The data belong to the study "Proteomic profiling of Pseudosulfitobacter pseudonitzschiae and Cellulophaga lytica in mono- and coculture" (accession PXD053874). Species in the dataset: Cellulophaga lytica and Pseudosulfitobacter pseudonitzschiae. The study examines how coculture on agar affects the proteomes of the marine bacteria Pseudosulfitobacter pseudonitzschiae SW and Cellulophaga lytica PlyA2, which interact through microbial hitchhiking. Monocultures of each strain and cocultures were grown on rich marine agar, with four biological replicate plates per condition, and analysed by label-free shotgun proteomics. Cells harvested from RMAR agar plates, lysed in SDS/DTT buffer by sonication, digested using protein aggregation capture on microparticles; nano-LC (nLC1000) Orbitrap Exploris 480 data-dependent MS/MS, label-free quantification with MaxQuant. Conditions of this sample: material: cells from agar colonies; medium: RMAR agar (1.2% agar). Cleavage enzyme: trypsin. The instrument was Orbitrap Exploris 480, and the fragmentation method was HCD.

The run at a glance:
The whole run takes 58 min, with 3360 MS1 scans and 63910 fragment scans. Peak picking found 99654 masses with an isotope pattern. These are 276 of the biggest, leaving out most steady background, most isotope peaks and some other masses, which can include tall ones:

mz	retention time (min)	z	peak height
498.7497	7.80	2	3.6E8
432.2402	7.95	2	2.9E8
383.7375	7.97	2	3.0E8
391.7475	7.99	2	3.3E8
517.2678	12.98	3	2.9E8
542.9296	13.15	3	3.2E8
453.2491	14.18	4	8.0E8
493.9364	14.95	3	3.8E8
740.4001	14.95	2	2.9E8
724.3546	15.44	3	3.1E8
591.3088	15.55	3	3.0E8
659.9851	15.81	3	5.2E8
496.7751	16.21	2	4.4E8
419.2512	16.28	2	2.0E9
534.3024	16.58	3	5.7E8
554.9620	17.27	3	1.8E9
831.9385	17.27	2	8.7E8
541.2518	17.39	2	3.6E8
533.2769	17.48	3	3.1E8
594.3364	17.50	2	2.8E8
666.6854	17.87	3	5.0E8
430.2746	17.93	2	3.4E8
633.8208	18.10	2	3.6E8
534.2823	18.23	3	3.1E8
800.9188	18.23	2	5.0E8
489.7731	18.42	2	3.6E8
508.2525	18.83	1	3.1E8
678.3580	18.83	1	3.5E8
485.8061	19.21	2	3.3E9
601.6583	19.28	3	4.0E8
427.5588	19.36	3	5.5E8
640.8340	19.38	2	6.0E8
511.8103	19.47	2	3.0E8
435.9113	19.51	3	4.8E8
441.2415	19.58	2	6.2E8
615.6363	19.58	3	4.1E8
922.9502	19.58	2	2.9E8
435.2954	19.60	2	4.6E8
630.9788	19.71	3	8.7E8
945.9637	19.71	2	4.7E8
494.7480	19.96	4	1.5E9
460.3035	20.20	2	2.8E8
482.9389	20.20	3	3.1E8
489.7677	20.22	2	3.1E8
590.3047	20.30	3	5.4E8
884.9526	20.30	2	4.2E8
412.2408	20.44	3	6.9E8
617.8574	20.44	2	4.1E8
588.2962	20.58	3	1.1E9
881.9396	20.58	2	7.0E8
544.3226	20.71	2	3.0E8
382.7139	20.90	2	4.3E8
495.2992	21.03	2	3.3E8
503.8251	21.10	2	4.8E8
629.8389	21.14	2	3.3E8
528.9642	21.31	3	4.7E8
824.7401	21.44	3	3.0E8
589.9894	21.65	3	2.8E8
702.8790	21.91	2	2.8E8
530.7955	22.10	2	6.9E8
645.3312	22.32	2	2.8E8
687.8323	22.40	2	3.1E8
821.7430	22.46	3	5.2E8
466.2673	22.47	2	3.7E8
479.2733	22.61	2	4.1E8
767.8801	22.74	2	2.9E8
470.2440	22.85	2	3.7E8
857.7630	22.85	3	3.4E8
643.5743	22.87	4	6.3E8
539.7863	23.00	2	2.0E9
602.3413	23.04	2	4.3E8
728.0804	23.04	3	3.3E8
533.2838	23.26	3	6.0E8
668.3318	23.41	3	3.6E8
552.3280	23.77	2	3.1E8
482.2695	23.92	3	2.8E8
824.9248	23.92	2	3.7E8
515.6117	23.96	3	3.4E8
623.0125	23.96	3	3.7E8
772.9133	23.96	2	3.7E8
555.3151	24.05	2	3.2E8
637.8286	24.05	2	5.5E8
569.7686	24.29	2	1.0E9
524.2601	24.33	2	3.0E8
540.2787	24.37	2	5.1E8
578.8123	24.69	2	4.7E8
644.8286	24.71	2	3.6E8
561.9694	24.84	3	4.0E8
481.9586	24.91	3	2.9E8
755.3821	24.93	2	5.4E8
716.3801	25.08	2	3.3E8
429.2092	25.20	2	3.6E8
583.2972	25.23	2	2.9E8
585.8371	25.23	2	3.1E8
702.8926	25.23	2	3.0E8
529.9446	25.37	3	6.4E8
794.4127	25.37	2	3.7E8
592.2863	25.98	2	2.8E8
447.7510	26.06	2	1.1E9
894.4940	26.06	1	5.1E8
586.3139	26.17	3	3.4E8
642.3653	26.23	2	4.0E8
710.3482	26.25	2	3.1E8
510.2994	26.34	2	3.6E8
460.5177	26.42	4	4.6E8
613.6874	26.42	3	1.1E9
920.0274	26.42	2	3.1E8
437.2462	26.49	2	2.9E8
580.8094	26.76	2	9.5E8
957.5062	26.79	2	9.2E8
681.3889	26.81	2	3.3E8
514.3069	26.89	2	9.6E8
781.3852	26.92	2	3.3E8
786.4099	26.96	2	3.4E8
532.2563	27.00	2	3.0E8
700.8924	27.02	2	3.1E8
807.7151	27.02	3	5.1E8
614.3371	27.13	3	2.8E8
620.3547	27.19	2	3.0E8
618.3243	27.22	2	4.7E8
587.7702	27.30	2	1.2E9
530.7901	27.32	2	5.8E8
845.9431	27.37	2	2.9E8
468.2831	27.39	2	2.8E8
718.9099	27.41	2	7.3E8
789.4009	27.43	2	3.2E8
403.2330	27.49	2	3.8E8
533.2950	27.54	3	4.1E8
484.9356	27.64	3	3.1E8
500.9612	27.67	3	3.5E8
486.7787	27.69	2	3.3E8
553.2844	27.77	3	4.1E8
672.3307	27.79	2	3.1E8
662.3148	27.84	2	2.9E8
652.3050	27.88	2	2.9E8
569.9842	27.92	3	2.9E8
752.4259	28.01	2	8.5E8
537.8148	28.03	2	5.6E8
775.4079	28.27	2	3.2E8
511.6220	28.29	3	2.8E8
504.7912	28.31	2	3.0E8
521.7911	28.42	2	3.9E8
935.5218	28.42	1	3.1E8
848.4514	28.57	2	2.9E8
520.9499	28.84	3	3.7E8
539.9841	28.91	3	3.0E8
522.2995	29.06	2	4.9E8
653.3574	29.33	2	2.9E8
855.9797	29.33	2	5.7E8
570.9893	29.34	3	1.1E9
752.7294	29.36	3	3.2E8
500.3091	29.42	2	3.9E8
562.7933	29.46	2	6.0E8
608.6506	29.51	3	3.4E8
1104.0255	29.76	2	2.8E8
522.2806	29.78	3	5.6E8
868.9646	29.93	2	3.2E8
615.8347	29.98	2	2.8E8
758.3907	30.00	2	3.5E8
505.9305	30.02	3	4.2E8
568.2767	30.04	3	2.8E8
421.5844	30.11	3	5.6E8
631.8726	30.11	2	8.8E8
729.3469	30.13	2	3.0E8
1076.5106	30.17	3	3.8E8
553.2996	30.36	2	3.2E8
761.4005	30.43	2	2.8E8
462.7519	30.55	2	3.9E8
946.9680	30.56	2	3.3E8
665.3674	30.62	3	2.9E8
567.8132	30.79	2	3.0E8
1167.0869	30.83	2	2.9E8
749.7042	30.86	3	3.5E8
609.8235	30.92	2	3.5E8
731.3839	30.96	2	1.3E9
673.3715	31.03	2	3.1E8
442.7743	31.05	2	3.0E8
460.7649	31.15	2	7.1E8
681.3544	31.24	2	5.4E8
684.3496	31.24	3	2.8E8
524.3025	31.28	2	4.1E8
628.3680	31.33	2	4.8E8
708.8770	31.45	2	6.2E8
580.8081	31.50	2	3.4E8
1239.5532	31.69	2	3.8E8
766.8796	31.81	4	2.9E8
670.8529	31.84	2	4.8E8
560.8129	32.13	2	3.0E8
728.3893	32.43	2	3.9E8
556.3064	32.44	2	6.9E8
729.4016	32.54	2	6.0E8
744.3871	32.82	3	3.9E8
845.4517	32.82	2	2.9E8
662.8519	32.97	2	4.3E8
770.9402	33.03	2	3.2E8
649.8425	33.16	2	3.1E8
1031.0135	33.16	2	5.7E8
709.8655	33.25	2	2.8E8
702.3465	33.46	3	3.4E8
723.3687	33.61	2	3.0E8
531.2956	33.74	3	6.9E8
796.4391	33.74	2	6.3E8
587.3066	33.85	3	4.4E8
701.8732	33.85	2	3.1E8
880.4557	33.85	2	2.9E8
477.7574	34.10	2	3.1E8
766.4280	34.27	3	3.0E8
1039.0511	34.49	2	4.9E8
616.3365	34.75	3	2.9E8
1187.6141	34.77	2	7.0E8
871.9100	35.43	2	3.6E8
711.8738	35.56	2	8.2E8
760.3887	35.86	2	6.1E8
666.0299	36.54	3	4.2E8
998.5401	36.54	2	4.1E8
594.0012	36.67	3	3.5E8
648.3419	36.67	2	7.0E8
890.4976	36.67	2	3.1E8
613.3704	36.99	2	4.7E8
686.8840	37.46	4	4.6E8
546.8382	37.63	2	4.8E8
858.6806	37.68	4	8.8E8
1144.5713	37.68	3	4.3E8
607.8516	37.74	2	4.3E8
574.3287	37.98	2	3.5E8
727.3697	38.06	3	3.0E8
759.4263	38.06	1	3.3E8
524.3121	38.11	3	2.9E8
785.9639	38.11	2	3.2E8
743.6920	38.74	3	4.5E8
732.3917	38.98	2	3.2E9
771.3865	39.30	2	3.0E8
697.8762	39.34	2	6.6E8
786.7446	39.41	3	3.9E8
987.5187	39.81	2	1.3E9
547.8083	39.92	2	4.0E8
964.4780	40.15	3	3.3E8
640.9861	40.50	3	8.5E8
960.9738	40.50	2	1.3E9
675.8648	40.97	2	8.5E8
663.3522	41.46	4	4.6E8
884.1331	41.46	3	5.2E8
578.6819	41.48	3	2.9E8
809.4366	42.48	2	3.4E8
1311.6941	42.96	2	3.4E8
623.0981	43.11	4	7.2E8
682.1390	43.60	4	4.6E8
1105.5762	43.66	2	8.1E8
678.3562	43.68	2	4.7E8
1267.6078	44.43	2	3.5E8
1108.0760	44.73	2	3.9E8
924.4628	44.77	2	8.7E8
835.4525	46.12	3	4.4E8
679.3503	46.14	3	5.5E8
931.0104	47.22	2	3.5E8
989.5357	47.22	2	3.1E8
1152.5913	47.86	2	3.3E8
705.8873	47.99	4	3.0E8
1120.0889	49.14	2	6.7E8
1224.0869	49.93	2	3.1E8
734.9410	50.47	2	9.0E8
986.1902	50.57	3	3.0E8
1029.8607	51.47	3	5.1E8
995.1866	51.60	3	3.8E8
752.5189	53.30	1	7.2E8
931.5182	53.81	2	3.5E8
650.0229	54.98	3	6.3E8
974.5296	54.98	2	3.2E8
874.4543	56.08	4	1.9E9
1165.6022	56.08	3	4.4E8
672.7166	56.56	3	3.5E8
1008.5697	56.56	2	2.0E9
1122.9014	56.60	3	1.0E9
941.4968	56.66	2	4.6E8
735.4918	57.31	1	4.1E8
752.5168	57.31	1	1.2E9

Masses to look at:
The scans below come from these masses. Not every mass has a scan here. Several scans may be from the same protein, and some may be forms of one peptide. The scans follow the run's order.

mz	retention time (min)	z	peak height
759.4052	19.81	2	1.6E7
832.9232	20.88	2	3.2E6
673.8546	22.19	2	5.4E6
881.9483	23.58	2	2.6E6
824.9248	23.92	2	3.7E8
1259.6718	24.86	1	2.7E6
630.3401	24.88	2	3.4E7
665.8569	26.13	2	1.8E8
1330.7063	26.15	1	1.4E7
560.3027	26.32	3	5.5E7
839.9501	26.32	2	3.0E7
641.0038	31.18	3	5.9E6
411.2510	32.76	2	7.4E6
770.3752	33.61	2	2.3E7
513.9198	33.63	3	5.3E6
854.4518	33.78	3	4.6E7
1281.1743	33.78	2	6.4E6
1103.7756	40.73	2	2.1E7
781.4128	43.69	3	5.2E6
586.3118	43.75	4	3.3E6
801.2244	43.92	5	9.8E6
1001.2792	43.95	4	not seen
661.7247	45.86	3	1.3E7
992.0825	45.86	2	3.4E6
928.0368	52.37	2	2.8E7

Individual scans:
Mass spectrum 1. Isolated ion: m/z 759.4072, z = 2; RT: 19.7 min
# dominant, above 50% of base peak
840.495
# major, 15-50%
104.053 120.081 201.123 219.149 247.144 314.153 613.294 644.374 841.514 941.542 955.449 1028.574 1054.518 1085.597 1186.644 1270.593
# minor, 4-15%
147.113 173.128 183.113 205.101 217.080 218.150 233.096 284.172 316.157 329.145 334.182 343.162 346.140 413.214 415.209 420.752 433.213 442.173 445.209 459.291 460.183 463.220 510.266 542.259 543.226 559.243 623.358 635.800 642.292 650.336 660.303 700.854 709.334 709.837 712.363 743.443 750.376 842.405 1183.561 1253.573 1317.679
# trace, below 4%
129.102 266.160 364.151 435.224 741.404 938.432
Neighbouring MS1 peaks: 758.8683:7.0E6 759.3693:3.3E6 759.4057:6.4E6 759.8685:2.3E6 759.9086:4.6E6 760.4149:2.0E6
Match: VTMTGSTPVGQQIAK 99%
From: Lactaldehyde dehydrogenase (Celly_0411, F0RIC0)
Identified fragments:
ion	m/z
y1	147.113
y2	218.150
y4	459.291
y6	644.374
y7	743.443
y8	840.495
y8++	420.752
y9	941.542
y10	1028.574
y11	1085.597
y12	1186.644
y13	1317.679
b2	201.123
b4	433.213
y1-H2O	129.102
y13-H2O++	650.336
b2-H2O	183.113
b3-H2O	314.153
b7-H2O	660.303
a2	173.128
int(TM-CO)	205.101
int(TM)	233.096
int(GSTP)	343.162
int(VGQQ)	413.214
int(PVGQQ)	510.266
Imm-M	104.053

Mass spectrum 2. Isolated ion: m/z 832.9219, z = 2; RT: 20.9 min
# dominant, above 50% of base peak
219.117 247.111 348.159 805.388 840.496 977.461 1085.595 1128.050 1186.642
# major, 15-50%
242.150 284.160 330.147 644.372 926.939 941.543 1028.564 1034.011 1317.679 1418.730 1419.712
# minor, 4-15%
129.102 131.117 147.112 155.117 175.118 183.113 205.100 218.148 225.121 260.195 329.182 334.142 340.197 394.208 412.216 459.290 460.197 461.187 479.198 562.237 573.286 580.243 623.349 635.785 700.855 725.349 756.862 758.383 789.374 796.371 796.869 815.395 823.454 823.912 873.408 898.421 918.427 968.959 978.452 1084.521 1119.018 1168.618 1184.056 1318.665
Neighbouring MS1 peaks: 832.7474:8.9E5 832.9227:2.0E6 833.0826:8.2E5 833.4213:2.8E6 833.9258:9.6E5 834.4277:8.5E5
Compared with scan 1, the neutral mass is about 147.03 Da heavier. The peaks in common include that scan's y4, y6, y8, y9, y10, y11, y12 and y13. Moved by the same mass: scan 1's b2 to 348.159 (b3 here), b4 to 580.243 (b5 here).
Match: M[Oxidation]VTMTGSTPVGQQIAK 99%
From: Lactaldehyde dehydrogenase (Celly_0411, F0RIC0)
Identified fragments:
ion	m/z
y1	147.112
y2	218.148
y4	459.290
y6	644.372
y8	840.496
y9	941.543
y10	1028.564
y11	1085.595
y12	1186.642
y13	1317.679
y14	1418.730
b2	247.111
b3	348.159
b4	479.198
b5	580.243
y1-H2O	129.102
y12-H2O	1168.618
y14-H2O++	700.855
b2-CH4SO	183.113
b3-CH4SO	284.160
b3-H2O	330.147
b4-H2O	461.187
b5-H2O	562.237
a2	219.117
prec-H2O++	823.912
int(QI)	242.150
int(TMT)	334.142
int(PVGQQI)	623.349

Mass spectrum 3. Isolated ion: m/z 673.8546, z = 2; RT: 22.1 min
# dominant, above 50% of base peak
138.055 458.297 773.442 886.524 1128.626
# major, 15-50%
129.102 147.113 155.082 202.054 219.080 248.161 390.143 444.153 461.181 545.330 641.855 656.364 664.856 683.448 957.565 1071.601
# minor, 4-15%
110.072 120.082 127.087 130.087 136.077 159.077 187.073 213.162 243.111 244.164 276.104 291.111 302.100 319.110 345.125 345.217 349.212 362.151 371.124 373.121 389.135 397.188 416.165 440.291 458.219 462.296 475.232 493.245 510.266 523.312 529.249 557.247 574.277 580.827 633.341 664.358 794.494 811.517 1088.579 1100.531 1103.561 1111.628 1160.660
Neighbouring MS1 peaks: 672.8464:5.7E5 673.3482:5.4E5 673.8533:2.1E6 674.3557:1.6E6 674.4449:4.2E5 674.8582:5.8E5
Match: AM[Oxidation]GNALVESPITK 99%
From: Lactaldehyde dehydrogenase (Celly_0411, F0RIC0)
Identified fragments:
ion	m/z
y1	147.113
y2	248.161
y4	458.297
y5	545.330
y7	773.442
y8	886.524
y9	957.565
y10	1071.601
y11	1128.626
b2	219.080
b3	276.104
b4	390.143
b5	461.181
y1-H2O	129.102
y1-NH3	130.087
y4-H2O	440.291
y6-H2O	656.364
b2-CH4SO	155.082
b4-NH3	373.121
b5-NH3	444.153
b6-CH4SO	510.266
a4	362.151
prec-CH4SO++	641.855
int(LV)	213.162
int(GNA)	243.111
int(M[Oxidation]GN)	319.110

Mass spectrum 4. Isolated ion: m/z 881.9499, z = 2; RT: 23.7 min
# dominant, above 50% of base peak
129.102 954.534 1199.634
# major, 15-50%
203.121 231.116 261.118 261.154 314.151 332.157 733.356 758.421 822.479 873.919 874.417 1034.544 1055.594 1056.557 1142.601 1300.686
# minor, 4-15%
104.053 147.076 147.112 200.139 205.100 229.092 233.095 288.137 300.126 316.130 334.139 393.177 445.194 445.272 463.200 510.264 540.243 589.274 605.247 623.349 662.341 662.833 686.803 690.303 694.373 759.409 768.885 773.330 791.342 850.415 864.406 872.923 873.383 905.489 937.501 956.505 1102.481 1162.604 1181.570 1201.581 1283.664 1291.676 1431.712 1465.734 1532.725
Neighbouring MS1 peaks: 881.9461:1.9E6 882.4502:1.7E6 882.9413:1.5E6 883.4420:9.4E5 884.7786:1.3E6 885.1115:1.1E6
Match: MVTMTGSTPVGQQIAKN 99%
From: Lactaldehyde dehydrogenase (Celly_0411, F0RIC0)
Identified fragments:
ion	m/z
y2	261.154
y4	445.272
y7	758.421
y9	954.534
y10	1055.594
y11	1142.601
y12	1199.634
y13	1300.686
b2	231.116
b4	463.200
b14	1431.712
y9-NH3	937.501
y13-NH3	1283.664
b3-H2O	314.151
b4-H2O	445.194
b7-H2O	690.303
b8-H2O	791.342
a2	203.121
prec-H2O++	872.923
int(AK)	200.139
int(TM-CO)	205.100
int(TM)	233.095
int(PVGQQ)	510.264
int(PVGQQI)	623.349
Imm-M	104.053

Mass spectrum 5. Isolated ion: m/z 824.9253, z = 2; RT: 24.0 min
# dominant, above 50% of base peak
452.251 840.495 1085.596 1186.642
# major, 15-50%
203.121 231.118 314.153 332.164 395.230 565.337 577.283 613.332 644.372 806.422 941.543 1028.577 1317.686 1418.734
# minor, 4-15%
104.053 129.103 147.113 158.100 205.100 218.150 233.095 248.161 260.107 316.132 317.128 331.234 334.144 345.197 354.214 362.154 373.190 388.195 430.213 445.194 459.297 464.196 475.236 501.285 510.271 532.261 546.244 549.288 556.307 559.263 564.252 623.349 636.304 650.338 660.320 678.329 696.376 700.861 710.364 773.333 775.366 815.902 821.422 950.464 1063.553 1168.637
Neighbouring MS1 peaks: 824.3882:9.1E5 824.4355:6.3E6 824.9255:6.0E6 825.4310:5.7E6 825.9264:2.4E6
Against scan 2, the neutral mass is about 15.99 Da lighter. The peaks in common include that scan's y6, y8, y9, y10, y11, y12, y13 and y14. Moved by the same mass: scan 2's b2 to 231.118, b3 to 332.164, b5 to 564.252.
Match: MVTMTGSTPVGQQIAK 99%
From: Lactaldehyde dehydrogenase (Celly_0411, F0RIC0)
Identified fragments:
ion	m/z
y1	147.113
y2	218.150
y3	331.234
y4	459.297
y6	644.372
y8	840.495
y9	941.543
y10	1028.577
y11	1085.596
y12	1186.642
y13	1317.686
y14	1418.734
b2	231.118
b3	332.164
b5	564.252
y1-H2O	129.103
y12-H2O	1168.637
y13-H2O++	650.338
y14-H2O++	700.861
b3-H2O	314.153
b4-H2O	445.194
b5-H2O	546.244
a2	203.121
int(TM-CO)	205.100
int(TM)	233.095
int(TMT-H2O)	316.132
int(TMT)	334.144
int(PVGQQ)	510.271
int(PVGQQI)	623.349
Imm-M	104.053

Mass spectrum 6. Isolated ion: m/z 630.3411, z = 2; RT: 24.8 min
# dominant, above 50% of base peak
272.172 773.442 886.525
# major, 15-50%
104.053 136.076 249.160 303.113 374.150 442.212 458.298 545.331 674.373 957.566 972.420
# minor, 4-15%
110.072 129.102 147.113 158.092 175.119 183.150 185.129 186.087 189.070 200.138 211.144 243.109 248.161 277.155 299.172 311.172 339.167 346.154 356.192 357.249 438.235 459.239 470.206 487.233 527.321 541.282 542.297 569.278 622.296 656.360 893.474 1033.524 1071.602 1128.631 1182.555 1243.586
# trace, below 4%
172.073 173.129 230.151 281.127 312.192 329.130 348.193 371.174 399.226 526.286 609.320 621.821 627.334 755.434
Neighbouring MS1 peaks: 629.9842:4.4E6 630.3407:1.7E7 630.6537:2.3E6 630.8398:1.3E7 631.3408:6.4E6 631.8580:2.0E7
Relative to scan 3, this peptide measures about 87.03 Da lighter. Shared peaks include scan 3's y2, y4, y5, y7, y8, y9, y10 and y11. Shifted by that mass: that scan's b4 to 303.113 (b3 here), b5 to 374.150 (b4 here).
Match: MGNALVESPITK 99%
From: Lactaldehyde dehydrogenase (Celly_0411, F0RIC0)
Identified fragments:
ion	m/z
y1	147.113
y2	248.161
y4	458.298
y5	545.331
y6	674.373
y7	773.442
y8	886.525
y9	957.566
y10	1071.602
y11	1128.631
b2	189.070
b3	303.113
b4	374.150
b5	487.233
y1-H2O	129.102
y2-H2O	230.151
y5-H2O	527.321
y6-H2O	656.360
y7-H2O	755.434
b5-NH3	470.206
b6-NH3	569.278
a4	346.154
a5	459.239
prec-NH3++	621.821
int(NA-CO)	158.092
int(GN)	172.073
int(PI-CO)	183.150
int(AL)	185.129
int(NA)	186.087
int(PI)	211.144
int(GNA)	243.109
int(NAL)	299.172
int(PIT)	312.192
int(GNAL)	356.192
int(SPIT)	399.226
Imm-M	104.053

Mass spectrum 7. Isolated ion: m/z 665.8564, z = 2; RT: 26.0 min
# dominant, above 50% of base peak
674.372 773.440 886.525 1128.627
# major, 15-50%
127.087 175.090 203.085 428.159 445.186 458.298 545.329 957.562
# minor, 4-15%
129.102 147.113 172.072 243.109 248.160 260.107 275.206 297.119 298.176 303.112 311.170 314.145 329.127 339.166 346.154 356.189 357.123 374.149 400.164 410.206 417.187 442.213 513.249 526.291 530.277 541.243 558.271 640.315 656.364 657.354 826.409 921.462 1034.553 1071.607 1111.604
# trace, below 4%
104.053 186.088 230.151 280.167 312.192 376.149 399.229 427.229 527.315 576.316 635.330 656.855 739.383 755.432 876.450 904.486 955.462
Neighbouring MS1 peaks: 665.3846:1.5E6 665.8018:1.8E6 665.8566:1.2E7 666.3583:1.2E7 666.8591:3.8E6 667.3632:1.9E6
Compared with scan 3, this peptide measures about 16.00 Da lighter. The peaks in common include that scan's y2, y4, y5, y7, y8, y9, y10 and y11. Shifted by that mass: scan 3's b2 to 203.085, b3 to 260.107, b4 to 374.149, b5 to 445.186.
Match: AMGNALVESPITK 99%
From: Lactaldehyde dehydrogenase (Celly_0411, F0RIC0)
Identified fragments:
ion	m/z
y1	147.113
y2	248.160
y4	458.298
y5	545.329
y6	674.372
y7	773.440
y8	886.525
y9	957.562
y10	1071.607
y11	1128.627
b2	203.085
b3	260.107
b4	374.149
b5	445.186
b6	558.271
y1-H2O	129.102
y2-H2O	230.151
y5-H2O	527.315
y6-H2O	656.364
y7-H2O	755.432
y11-NH3	1111.604
b4-NH3	357.123
b5-NH3	428.159
b6-NH3	541.243
b7-NH3	640.315
a2	175.090
a4	346.154
a6	530.277
prec-H2O++	656.855
int(GN)	172.072
int(NA)	186.088
int(GNA)	243.109
int(SPI-H2O)	280.167
int(SPI)	298.176
int(MGN)	303.112
int(PIT)	312.192
Imm-M	104.053

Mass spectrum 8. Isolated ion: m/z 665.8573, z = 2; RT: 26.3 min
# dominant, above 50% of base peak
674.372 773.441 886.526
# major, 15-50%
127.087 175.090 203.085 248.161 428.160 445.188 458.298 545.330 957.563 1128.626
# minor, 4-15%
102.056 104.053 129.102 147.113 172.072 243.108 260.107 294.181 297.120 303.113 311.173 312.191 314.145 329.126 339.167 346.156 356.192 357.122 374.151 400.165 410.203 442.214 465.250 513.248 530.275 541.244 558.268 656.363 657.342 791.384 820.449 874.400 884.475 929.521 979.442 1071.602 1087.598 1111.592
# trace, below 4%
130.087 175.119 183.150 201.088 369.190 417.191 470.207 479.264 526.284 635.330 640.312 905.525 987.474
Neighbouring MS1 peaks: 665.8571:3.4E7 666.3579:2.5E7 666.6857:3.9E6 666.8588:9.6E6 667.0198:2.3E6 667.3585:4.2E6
The same precursor as scan 7 and at about the same time. The peaks in common include that scan's y4, y5, y6, y7, y8, y9, y10 and y11.
Match: AMGNALVESPITK 99%
From: Lactaldehyde dehydrogenase (Celly_0411, F0RIC0)
Identified fragments:
ion	m/z
y1	147.113
y2	248.161
y4	458.298
y5	545.330
y6	674.372
y7	773.441
y8	886.526
y9	957.563
y10	1071.602
y11	1128.626
b2	203.085
b3	260.107
b4	374.151
b5	445.188
b6	558.268
b7	657.342
y1-H2O	129.102
y1-NH3	130.087
y6-H2O	656.363
y11-NH3	1111.592
b4-NH3	357.122
b5-NH3	428.160
b6-NH3	541.244
b7-NH3	640.312
a2	175.090
a4	346.156
a5	417.191
a6	530.275
int(GN)	172.072
int(GNA)	243.108
int(PIT-H2O)	294.181
int(MGN)	303.113
int(PIT)	312.191
int(GNAL)	356.192
Imm-E	102.056
Imm-M	104.053

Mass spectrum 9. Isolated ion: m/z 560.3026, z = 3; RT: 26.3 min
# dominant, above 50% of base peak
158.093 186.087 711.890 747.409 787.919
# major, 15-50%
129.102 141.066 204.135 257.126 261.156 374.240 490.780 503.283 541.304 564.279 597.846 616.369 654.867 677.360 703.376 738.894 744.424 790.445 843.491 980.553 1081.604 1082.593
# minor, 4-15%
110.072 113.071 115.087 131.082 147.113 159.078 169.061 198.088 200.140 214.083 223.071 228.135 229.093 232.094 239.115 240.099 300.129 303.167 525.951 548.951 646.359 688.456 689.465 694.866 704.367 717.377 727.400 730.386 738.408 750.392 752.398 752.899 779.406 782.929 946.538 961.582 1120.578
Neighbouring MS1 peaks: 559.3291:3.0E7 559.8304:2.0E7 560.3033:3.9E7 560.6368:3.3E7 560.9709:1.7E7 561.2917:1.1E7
Match: NAANNLTHVQLELGGK 99%
From: Lactaldehyde dehydrogenase (Celly_0411, F0RIC0)
Identified fragments:
ion	m/z
y1	147.113
y2	204.135
y3	261.156
y3++	131.082
y4	374.240
y5	503.283
y6	616.369
y7	744.424
y8	843.491
y9	980.553
y9++	490.780
y10	1081.604
y10++	541.304
y11++	597.846
y12++	654.867
y13++	711.890
y14++	747.409
y15++	782.929
b2	186.087
b3	257.126
y1-H2O	129.102
y7-NH3	727.400
y12-NH3++	646.359
y13-NH3++	703.376
y14-H2O++	738.408
y14-NH3++	738.894
b2-NH3	169.061
b3-H2O	239.115
b3-NH3	240.099
a2	158.093
int(NL-CO)	200.140
int(NL)	228.135
int(NN)	229.093
int(ANN)	300.129
Imm-H	110.072
Likely interfering peptide: SSGVILPEYR/2 at m/z 560.81, with b3 232.094, y4 564.279, y5 677.360, y6 790.445, y8 946.538

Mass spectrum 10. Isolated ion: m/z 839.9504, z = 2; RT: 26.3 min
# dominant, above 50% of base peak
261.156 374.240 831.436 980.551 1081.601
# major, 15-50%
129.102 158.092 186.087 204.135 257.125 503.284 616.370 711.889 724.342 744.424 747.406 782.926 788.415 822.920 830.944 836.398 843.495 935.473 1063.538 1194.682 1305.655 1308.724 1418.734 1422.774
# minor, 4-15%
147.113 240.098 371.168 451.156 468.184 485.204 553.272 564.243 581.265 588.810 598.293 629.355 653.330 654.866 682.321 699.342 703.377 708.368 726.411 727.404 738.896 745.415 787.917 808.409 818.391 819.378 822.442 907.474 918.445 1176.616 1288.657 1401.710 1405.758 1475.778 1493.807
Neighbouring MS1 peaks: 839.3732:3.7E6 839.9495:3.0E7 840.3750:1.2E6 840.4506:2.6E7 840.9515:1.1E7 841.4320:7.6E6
Same neutral mass as scan 9, at another charge and at about the same time. Recurring here: that scan's y7, y8, y9, y10, y12++, y13++, y14++ and y15++.
Match: NAANNLTHVQLELGGK 99%
From: Lactaldehyde dehydrogenase (Celly_0411, F0RIC0)
Identified fragments:
ion	m/z
y1	147.113
y2	204.135
y3	261.156
y4	374.240
y5	503.284
y6	616.370
y7	744.424
y8	843.495
y9	980.551
y10	1081.601
y11	1194.682
y12	1308.724
y12++	654.866
y13	1422.774
y13++	711.889
y14	1493.807
y14++	747.406
y15++	782.926
b2	186.087
b3	257.125
b4	371.168
b5	485.204
b6	598.293
b7	699.342
b8	836.398
b9	935.473
b10	1063.538
b11	1176.616
b11++	588.810
b12	1305.655
b12++	653.330
b13	1418.734
b14	1475.778
y1-H2O	129.102
y7-H2O	726.411
y7-NH3	727.404
y13-NH3	1405.758
y13-NH3++	703.377
y14-NH3++	738.896
b3-NH3	240.098
b5-NH3	468.184
b6-NH3	581.265
b7-NH3	682.321
b8-H2O	818.391
b8-NH3	819.378
b9-NH3	918.445
b13-NH3	1401.710
a2	158.092
a8	808.409
a9	907.474
prec-H2O++	830.944
prec-NH3++	831.436

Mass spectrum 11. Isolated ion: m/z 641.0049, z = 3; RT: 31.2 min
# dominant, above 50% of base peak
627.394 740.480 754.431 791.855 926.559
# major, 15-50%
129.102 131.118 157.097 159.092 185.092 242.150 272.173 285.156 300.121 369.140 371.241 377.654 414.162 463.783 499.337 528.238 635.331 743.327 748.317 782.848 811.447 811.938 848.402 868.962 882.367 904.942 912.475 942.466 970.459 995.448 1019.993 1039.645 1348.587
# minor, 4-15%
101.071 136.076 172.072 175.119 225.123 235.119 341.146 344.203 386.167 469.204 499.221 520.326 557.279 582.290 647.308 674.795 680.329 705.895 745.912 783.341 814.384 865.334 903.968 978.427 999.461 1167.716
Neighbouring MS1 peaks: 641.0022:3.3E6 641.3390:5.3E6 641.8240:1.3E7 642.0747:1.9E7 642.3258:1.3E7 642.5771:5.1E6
Match: PSDNPNEQIWIQKVPR 99%
From: Lactaldehyde dehydrogenase (Celly_0411, F0RIC0)
Identified fragments:
ion	m/z
y1	175.119
y2	272.173
y3	371.241
y4	499.337
y5	627.394
y6	740.480
y7	926.559
y7++	463.783
y8	1039.645
y8++	520.326
y11++	705.895
y12++	754.431
y13++	811.447
y14++	868.962
y15++	912.475
b2	185.092
b3	300.121
b4	414.162
b8	882.367
b9	995.448
y12-NH3++	745.912
y15-NH3++	903.968
b8-NH3	865.334
b9-NH3	978.427
a2	157.097
a4	386.167
prec-NH3+++	635.331
int(QI)	242.150
int(PNE)	341.146
int(PNEQ)	469.204
int(PNEQI)	582.290
Imm-Q	101.071
Imm-W	159.092

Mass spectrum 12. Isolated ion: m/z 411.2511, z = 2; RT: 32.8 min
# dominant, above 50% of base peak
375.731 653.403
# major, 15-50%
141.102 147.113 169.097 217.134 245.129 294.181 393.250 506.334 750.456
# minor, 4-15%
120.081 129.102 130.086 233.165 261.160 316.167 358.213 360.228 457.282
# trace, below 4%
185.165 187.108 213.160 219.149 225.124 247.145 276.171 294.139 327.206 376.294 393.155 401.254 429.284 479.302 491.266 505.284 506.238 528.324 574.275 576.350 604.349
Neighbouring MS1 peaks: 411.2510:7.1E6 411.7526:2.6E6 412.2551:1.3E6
Match: APFIVFK 99%
From: Lactaldehyde dehydrogenase (Celly_0411, F0RIC0)
Identified fragments:
ion	m/z
y1	147.113
y2	294.181
y3	393.250
y4	506.334
y5	653.403
y5++	327.206
y6	750.456
y6++	375.731
b2	169.097
b3	316.167
b5	528.324
y1-H2O	129.102
y1-NH3	130.086
y2-H2O	276.171
a2	141.102
int(IV-CO)	185.165
int(IV)	213.160
int(PF-CO)	217.134
int(VF-CO)	219.149
int(FI-CO)	233.165
int(PF)	245.129
int(VF)	247.145
int(FI)	261.160
int(PFI)	358.213
int(FIV)	360.228
int(PFIV)	457.282
int(PFIVF)	604.349
Imm-F	120.081

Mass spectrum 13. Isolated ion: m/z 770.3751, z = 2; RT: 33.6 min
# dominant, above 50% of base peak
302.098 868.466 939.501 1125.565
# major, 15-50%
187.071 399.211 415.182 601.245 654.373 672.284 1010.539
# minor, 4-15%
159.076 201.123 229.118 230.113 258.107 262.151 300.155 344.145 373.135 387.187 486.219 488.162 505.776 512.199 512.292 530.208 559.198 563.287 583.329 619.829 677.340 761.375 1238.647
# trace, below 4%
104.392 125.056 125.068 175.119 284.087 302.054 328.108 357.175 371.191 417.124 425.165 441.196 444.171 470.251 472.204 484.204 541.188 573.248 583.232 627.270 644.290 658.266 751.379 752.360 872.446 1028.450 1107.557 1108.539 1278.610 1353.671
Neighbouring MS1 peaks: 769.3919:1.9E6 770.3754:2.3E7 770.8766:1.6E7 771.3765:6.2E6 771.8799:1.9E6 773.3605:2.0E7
Match: DADIDAAVDAALHSR 99%
From: Lactaldehyde dehydrogenase (Celly_0411, F0RIC0)
Identified fragments:
ion	m/z
y1	175.119
y2	262.151
y3	399.211
y4	512.292
y5	583.329
y6	654.373
y8	868.466
y9	939.501
y9++	470.251
y10	1010.539
y10++	505.776
y11	1125.565
y11++	563.287
y12	1238.647
y12++	619.829
y13	1353.671
y13++	677.340
b2	187.071
b3	302.098
b4	415.182
b5	530.208
b6	601.245
b7	672.284
b11	1028.450
b13	1278.610
y7-H2O	751.379
y7-NH3	752.360
y11-H2O	1107.557
y11-NH3	1108.539
b3-H2O	284.087
b5-H2O	512.199
b6-H2O	583.232
a2	159.076
a4	387.187
a6	573.248
a7	644.290
prec-H2O++	761.375
int(DI-CO)	201.123
int(DI)	229.118
int(DAA)	258.107
int(ADI)	300.155
int(DID)	344.145
int(DAAV)	357.175
int(IDAA)	371.191

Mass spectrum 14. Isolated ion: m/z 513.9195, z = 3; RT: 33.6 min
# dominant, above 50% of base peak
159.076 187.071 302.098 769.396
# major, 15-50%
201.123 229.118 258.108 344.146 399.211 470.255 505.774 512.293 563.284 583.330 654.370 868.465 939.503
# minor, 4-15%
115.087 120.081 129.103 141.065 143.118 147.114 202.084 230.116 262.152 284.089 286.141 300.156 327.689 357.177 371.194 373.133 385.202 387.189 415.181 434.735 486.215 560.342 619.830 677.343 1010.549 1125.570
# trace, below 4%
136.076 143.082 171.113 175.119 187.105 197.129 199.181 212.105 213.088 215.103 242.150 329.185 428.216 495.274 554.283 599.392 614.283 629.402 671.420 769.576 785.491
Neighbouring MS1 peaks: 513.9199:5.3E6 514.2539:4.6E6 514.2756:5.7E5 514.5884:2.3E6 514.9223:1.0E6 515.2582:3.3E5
Same neutral mass as scan 13, at another charge and at about the same time. The peaks in common include that scan's y9, y9++, y10, y10++, y11, y11++, y12++ and y13++.
Match: DADIDAAVDAALHSR 99%
From: Lactaldehyde dehydrogenase (Celly_0411, F0RIC0)
Identified fragments:
ion	m/z
y1	175.119
y2	262.152
y3	399.211
y4	512.293
y5	583.330
y6	654.370
y6++	327.689
y7	769.396
y7++	385.202
y8	868.465
y8++	434.735
y9	939.503
y9++	470.255
y10	1010.549
y10++	505.774
y11	1125.570
y11++	563.284
y12++	619.830
y13++	677.343
b2	187.071
b3	302.098
b4	415.181
y4-NH3	495.274
y11-H2O++	554.283
b3-H2O	284.089
a2	159.076
a4	387.189
int(AA-CO)	115.087
int(AA)	143.082
int(AV-CO)	143.118
int(AV)	171.113
int(DI-CO)	201.123
int(VD)	215.103
int(DI)	229.118
int(AAV)	242.150
int(DAA)	258.108
int(AVD)	286.141
int(ADI)	300.156
int(DID)	344.146
int(DAAV)	357.177
int(IDAA)	371.194

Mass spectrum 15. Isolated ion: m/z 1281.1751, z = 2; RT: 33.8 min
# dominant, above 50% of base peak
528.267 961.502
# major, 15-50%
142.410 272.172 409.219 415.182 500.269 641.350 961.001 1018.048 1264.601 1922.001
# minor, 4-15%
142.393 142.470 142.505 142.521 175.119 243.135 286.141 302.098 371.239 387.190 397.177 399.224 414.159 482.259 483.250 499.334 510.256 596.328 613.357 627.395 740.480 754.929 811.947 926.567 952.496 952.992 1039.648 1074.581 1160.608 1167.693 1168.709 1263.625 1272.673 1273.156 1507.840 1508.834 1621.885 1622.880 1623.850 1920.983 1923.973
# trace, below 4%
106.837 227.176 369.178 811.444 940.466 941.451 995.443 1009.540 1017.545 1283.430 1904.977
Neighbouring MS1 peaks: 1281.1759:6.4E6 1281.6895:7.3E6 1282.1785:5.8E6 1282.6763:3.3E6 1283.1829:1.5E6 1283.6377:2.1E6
Compared with scan 11, this peptide measures about 640.34 Da heavier. The peaks in common include scan 11's y2, y3, y4, y5, y6, y7, y8 and y13++. Moved by the same mass: that scan's b3 to 940.466 (b9 here).
Match: IEGDIIPSDNPNEQIWIQKVPR 99%
From: Lactaldehyde dehydrogenase (Celly_0411, F0RIC0)
Identified fragments:
ion	m/z
y1	175.119
y2	272.172
y3	371.239
y4	499.334
y5	627.395
y6	740.480
y7	926.567
y8	1039.648
y9	1167.693
y12	1507.840
y13	1621.885
y13++	811.444
y16	1920.983
y16++	961.001
y17++	1017.545
b2	243.135
b4	415.182
b5	528.267
b6	641.350
b9	940.466
y16-NH3++	952.496
b4-H2O	397.177
b5-H2O	510.256
a4	387.190
a5	500.269
a6	613.357
prec-NH3++	1272.673
int(GDI)	286.141
int(EGD)	302.098
int(GDII)	399.224
int(PSDN)	414.159
y16-NH3++ isotope	952.992

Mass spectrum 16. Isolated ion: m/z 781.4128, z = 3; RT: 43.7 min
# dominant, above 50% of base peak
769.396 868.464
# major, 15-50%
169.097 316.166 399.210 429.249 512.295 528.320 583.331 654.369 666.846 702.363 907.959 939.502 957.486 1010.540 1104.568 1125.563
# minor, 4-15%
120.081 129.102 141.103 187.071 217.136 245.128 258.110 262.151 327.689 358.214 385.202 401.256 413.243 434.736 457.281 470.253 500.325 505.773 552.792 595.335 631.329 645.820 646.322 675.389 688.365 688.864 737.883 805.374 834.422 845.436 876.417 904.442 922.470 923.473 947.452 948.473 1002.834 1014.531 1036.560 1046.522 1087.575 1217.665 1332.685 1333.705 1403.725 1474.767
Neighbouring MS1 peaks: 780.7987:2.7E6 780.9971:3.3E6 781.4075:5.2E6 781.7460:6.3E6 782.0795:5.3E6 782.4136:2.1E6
Against scan 14, this peptide measures about 802.48 Da heavier. The peaks in common include scan 14's y7++, y8, y8++, y9, y9++, y10, y10++ and y11. Shifted by that mass: scan 14's b3 to 1104.568 (b10 here), b4 to 1217.665 (b11 here).
Match: APFIVFKDADIDAAVDAALHSR 99%
From: Lactaldehyde dehydrogenase (Celly_0411, F0RIC0)
Identified fragments:
ion	m/z
y2	262.151
y3	399.210
y4	512.295
y5	583.331
y6	654.369
y6++	327.689
y7	769.396
y7++	385.202
y8	868.464
y8++	434.736
y9	939.502
y9++	470.253
y10	1010.540
y10++	505.773
y11	1125.563
y16++	834.422
y17++	907.959
y18++	957.486
y20++	1087.575
b2	169.097
b3	316.166
b4	429.249
b5	528.320
b6	675.389
b10	1104.568
b10++	552.792
b11	1217.665
b12	1332.685
b12++	666.846
b13	1403.725
b13++	702.363
b14	1474.767
b14++	737.883
y2-NH3	245.128
y9-NH3	922.470
a2	141.103
a4	401.256
a5	500.325
int(DA)	187.071
int(DAA)	258.110
int(PFI)	358.214
int(PFIV)	457.281
Imm-F	120.081

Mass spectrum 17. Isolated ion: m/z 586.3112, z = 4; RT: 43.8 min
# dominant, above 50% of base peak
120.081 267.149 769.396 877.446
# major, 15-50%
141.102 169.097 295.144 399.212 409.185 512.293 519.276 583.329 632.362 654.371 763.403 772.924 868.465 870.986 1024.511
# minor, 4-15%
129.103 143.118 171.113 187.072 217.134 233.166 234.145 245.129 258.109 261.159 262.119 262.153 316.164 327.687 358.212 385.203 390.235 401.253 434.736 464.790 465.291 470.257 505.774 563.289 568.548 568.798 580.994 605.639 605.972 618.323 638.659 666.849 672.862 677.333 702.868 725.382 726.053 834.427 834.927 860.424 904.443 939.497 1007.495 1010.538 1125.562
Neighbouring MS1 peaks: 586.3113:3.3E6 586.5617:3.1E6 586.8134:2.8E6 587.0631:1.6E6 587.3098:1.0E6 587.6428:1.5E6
The same neutral mass as scan 16, at another charge and at about the same time. The peaks in common include scan 16's y8, y8++, y9, y9++, y10, y10++, y11 and y16++.
Match: APFIVFKDADIDAAVDAALHSR 99%
From: Lactaldehyde dehydrogenase (Celly_0411, F0RIC0)
Identified fragments:
ion	m/z
y2	262.153
y3	399.212
y4	512.293
y5	583.329
y6	654.371
y6++	327.687
y7	769.396
y7++	385.203
y8	868.465
y8++	434.736
y9	939.497
y9++	470.257
y10	1010.538
y10++	505.774
y11	1125.562
y11++	563.289
y13++	677.333
y16++	834.427
y17+++	605.639
y18+++	638.659
y20+++	725.382
y21++++	568.548
b2	169.097
b3	316.164
b12++	666.849
y2-NH3	245.129
a2	141.102
int(AV-CO)	143.118
int(AV)	171.113
int(DA)	187.072
int(FI-CO)	233.166
int(DAA)	258.109
int(FI)	261.159
int(PFI)	358.212
Imm-F	120.081
y21++++ isotope	568.798
y17+++ isotope	605.972
y16++ isotope	834.927

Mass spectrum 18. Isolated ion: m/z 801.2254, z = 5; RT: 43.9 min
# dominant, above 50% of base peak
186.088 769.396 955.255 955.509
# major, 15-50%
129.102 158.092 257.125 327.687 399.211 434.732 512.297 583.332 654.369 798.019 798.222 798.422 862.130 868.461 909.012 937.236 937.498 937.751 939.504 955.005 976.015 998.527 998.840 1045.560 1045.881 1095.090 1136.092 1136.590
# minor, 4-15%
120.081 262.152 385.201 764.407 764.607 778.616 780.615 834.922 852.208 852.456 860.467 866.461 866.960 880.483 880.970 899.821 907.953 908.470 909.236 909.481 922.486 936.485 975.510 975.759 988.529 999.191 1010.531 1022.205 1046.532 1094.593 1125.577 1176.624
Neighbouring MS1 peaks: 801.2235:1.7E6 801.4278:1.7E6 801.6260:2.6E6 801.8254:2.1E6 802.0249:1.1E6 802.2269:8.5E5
Against scan 16, this peptide measures about 1659.87 Da heavier. The peaks in common include scan 16's y7, y7++, y8, y8++, y9, y10, y11 and y17++.
Match: NAANNLTHVQLELGGKAPFIVFKDADIDAAVDAALHSR 90%
From: Lactaldehyde dehydrogenase (Celly_0411, F0RIC0)
Identified fragments:
ion	m/z
y2	262.152
y3	399.211
y4	512.297
y5	583.332
y6	654.369
y6++	327.687
y7	769.396
y7++	385.201
y8	868.461
y8++	434.732
y9	939.504
y10	1010.531
y11	1125.577
y17++	907.953
y21++	1136.092
y25+++	862.130
y26+++	899.821
b2	186.088
b3	257.125
b11	1176.624
b17++	866.461
b19++	988.529
b21++	1094.593
b30+++	1045.560
y9-NH3	922.486
a2	158.092
Imm-F	120.081
b17++ isotope	866.960
b21++ isotope	1095.090
y21++ isotope	1136.590

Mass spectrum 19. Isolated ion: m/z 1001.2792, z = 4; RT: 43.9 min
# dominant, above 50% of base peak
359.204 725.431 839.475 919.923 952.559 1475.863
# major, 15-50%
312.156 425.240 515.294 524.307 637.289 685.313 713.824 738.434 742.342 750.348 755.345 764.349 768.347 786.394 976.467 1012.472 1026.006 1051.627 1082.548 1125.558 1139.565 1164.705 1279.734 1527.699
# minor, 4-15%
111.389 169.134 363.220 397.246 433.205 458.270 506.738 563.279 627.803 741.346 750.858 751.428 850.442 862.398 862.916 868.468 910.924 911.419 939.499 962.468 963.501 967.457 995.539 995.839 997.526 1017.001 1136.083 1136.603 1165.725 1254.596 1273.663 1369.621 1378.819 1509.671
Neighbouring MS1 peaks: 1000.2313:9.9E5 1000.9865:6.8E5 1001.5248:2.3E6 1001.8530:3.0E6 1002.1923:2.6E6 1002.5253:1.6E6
The same neutral mass as scan 18, at another charge and at about the same time. The peaks in common include that scan's y8, y9, y11 and y21++.
Match: NAANNLTHVQLELGGKAPFIVFKDADIDAAVDAALHSR 60%
From: Lactaldehyde dehydrogenase (Celly_0411, F0RIC0), if the peptide is right
Identified fragments:
ion	m/z
y8	868.468
y9	939.499
y11	1125.558
y11++	563.279
y21++	1136.083
y8-H2O	850.442

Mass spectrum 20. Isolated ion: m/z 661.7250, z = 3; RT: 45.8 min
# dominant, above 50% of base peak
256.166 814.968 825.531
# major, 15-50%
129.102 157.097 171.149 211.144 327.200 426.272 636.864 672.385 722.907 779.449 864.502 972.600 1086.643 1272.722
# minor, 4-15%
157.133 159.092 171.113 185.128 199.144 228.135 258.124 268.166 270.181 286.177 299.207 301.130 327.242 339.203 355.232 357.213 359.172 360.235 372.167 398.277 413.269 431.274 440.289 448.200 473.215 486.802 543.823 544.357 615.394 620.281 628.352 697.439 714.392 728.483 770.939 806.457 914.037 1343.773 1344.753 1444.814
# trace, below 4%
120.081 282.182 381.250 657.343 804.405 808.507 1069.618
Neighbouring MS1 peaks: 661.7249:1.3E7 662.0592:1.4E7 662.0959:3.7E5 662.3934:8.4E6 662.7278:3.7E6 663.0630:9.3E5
Match: GVVVAITAWNFPLALAGRK 99%
From: Lactaldehyde dehydrogenase (Celly_0411, F0RIC0)
Identified fragments:
ion	m/z
y3	360.235
y4	431.274
y5	544.357
y6	615.394
y7	728.483
y8	825.531
y8++	413.269
y9	972.600
y9++	486.802
y10	1086.643
y10++	543.823
y11	1272.722
y11++	636.864
y12++	672.385
y13	1444.814
y13++	722.907
y14++	779.449
y15++	814.968
y16++	864.502
y17++	914.037
b2	157.097
b3	256.166
b4	355.232
b5	426.272
y8-NH3	808.507
y10-NH3	1069.618
y11-NH3++	628.352
y13-NH3++	714.392
y14-NH3++	770.939
y15-NH3++	806.457
a2	129.102
a4	327.242
a5	398.277
int(AI-CO)	157.133
int(VA)	171.113
int(VV-CO)	171.149
int(AI)	185.128
int(VV)	199.144
int(PL)	211.144
int(AW)	258.124
int(AIT-H2O)	268.166
int(VVA)	270.181
int(PLA)	282.182
int(AIT)	286.177
int(WN)	301.130
int(AITA)	357.213
int(TAW)	359.172
int(AWN)	372.167
int(WNF)	448.200
int(TAWN)	473.215
Imm-F	120.081
Imm-W	159.092

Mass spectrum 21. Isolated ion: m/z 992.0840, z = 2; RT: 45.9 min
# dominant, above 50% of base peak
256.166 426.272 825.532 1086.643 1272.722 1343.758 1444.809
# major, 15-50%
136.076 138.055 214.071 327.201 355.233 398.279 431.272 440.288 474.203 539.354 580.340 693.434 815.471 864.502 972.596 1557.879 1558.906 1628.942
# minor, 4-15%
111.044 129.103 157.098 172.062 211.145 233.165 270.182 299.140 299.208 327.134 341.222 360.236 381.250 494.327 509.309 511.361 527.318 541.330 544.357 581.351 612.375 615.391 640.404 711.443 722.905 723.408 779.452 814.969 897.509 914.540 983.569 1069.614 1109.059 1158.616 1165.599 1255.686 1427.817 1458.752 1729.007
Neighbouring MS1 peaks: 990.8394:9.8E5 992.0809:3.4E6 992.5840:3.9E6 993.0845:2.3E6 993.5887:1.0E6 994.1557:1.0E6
The same neutral mass as scan 20, at another charge and at about the same time. Recurring here: that scan's y9, y10, y11, y13, y13++, y14++, y15++ and y16++.
Match: GVVVAITAWNFPLALAGRK 99%
From: Lactaldehyde dehydrogenase (Celly_0411, F0RIC0)
Identified fragments:
ion	m/z
y3	360.236
y4	431.272
y5	544.357
y6	615.391
y8	825.532
y9	972.596
y10	1086.643
y11	1272.722
y12	1343.758
y13	1444.809
y13++	722.905
y14	1557.879
y14++	779.452
y15	1628.942
y15++	814.969
y16++	864.502
b2	157.098
b3	256.166
b4	355.233
b5	426.272
b6	539.354
b7	640.404
b8	711.443
b9	897.509
b11	1158.616
b12	1255.686
y10-NH3	1069.614
b8-H2O	693.434
a2	129.103
a5	398.279
a6	511.361
prec-NH3++	983.569
int(PL)	211.145
int(VVA)	270.182
y13++ isotope	723.408
y15++ isotope	815.471

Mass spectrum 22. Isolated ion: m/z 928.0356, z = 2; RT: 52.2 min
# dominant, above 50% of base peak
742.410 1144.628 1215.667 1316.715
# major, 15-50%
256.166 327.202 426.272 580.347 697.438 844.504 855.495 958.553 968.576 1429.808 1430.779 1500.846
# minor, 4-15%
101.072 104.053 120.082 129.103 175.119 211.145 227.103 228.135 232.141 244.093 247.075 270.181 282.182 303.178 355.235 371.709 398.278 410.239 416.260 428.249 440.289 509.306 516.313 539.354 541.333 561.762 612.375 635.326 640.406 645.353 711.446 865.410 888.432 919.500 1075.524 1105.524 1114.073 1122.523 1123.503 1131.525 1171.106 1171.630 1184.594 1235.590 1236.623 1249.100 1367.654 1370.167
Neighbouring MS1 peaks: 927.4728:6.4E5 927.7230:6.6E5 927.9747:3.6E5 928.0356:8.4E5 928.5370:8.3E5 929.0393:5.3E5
Compared with scan 20, the neutral mass is about 128.10 Da lighter. The peaks in common include that scan's b3, b4 and b5. Moved by the same mass: scan 20's y3 to 232.141 (y2 here), y4 to 303.178 (y3 here), y5 to 416.260 (y4 here), y8 to 697.438 (y7 here), y9 to 844.504 (y8 here).
Match: GVVVAITAWNFPLALAGR 99%
From: Lactaldehyde dehydrogenase (Celly_0411, F0RIC0)
Identified fragments:
ion	m/z
y1	175.119
y2	232.141
y3	303.178
y4	416.260
y7	697.438
y8	844.504
y9	958.553
y10	1144.628
y11	1215.667
y12	1316.715
y13	1429.808
y14	1500.846
b3	256.166
b4	355.235
b5	426.272
b6	539.354
b7	640.406
b8	711.446
y14-NH3++	742.410
a2	129.103
a5	398.278
int(PL)	211.145
int(VVA)	270.181
int(PLA)	282.182
Imm-F	120.082
Likely interfering peptide: MDFKLTEEQLMIQQAARDFAQNELLPEVIER/4 at m/z 927.22, with b2 247.075, y4 516.313, b5 635.326, y7 855.495, b7 865.410, y8 968.576, b9 1122.523

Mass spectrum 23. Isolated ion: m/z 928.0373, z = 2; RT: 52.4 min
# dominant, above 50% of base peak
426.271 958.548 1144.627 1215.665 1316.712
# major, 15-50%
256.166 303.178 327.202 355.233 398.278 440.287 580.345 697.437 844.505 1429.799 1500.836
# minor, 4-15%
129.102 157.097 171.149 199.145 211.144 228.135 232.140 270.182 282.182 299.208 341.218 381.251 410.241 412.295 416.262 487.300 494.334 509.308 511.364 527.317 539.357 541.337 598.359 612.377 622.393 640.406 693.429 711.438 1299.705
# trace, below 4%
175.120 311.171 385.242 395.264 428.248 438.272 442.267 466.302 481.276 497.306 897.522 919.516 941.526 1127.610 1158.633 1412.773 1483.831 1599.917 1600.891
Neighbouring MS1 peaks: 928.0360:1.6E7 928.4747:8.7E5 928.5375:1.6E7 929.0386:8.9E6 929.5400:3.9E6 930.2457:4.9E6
The same precursor as scan 22 and at about the same time. The peaks in common include that scan's y7, y8, y9, y10, y11, y12, y13 and y14.
Match: GVVVAITAWNFPLALAGR 99%
From: Lactaldehyde dehydrogenase (Celly_0411, F0RIC0)
Identified fragments:
ion	m/z
y1	175.120
y2	232.140
y3	303.178
y4	416.262
y5	487.300
y7	697.437
y8	844.505
y9	958.548
y10	1144.627
y11	1215.665
y12	1316.712
y13	1429.799
y14	1500.836
y15	1599.917
b2	157.097
b3	256.166
b4	355.233
b5	426.271
b6	539.357
b7	640.406
b8	711.438
b9	897.522
b11	1158.633
y9-NH3	941.526
y10-NH3	1127.610
y13-NH3	1412.773
b7-H2O	622.393
b8-H2O	693.429
a2	129.102
a5	398.278
a6	511.364
prec-NH3++	919.516
int(VV-CO)	171.149
int(VV)	199.145
int(PL)	211.144
int(VVA)	270.182
int(PLA)	282.182
int(VAIT)	385.242
int(PLAL)	395.264
int(PLALA)	466.302

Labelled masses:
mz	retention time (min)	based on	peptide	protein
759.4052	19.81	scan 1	VTMTGSTPVGQQIAK	Lactaldehyde dehydrogenase (F0RIC0)
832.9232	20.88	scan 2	M[Oxidation]VTMTGSTPVGQQIAK	Lactaldehyde dehydrogenase (F0RIC0)
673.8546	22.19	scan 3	AM[Oxidation]GNALVESPITK	Lactaldehyde dehydrogenase (F0RIC0)
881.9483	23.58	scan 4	MVTMTGSTPVGQQIAKN	Lactaldehyde dehydrogenase (F0RIC0)
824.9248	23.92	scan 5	MVTMTGSTPVGQQIAK	Lactaldehyde dehydrogenase (F0RIC0)
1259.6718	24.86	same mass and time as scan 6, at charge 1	MGNALVESPITK	Lactaldehyde dehydrogenase (F0RIC0)
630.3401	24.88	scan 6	MGNALVESPITK	Lactaldehyde dehydrogenase (F0RIC0)
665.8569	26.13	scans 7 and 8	AMGNALVESPITK	Lactaldehyde dehydrogenase (F0RIC0)
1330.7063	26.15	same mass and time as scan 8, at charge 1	AMGNALVESPITK	Lactaldehyde dehydrogenase (F0RIC0)
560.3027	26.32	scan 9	NAANNLTHVQLELGGK	Lactaldehyde dehydrogenase (F0RIC0)
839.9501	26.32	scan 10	NAANNLTHVQLELGGK	Lactaldehyde dehydrogenase (F0RIC0)
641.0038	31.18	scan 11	PSDNPNEQIWIQKVPR	Lactaldehyde dehydrogenase (F0RIC0)
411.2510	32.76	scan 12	APFIVFK	Lactaldehyde dehydrogenase (F0RIC0)
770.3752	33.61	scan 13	DADIDAAVDAALHSR	Lactaldehyde dehydrogenase (F0RIC0)
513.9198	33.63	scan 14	DADIDAAVDAALHSR	Lactaldehyde dehydrogenase (F0RIC0)
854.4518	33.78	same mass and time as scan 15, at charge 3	IEGDIIPSDNPNEQIWIQKVPR	Lactaldehyde dehydrogenase (F0RIC0)
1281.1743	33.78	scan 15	IEGDIIPSDNPNEQIWIQKVPR	Lactaldehyde dehydrogenase (F0RIC0)
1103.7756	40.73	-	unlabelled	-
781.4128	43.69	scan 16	APFIVFKDADIDAAVDAALHSR	Lactaldehyde dehydrogenase (F0RIC0)
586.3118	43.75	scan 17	APFIVFKDADIDAAVDAALHSR	Lactaldehyde dehydrogenase (F0RIC0)
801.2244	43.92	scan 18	NAANNLTHVQLELGGKAPFIVFKDADIDAAVDAALHSR	Lactaldehyde dehydrogenase (F0RIC0)
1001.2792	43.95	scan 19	NAANNLTHVQLELGGKAPFIVFKDADIDAAVDAALHSR (uncertain)	Lactaldehyde dehydrogenase (F0RIC0), if the peptide is right
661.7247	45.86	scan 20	GVVVAITAWNFPLALAGRK	Lactaldehyde dehydrogenase (F0RIC0)
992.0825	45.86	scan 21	GVVVAITAWNFPLALAGRK	Lactaldehyde dehydrogenase (F0RIC0)
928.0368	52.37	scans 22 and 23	GVVVAITAWNFPLALAGR	Lactaldehyde dehydrogenase (F0RIC0)

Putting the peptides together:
- Scans 1, 2, 3, 4, 5, 6, 7, 8, 9, 10, 11, 12, 13, 14, 15, 16, 17, 18, 20, 21, 22 and 23: 14 peptides of Lactaldehyde dehydrogenase (Celly_0411, F0RIC0). These scans cover residues 122-162 and 211-277 of its 484 residues. Scan 19 may belong here too.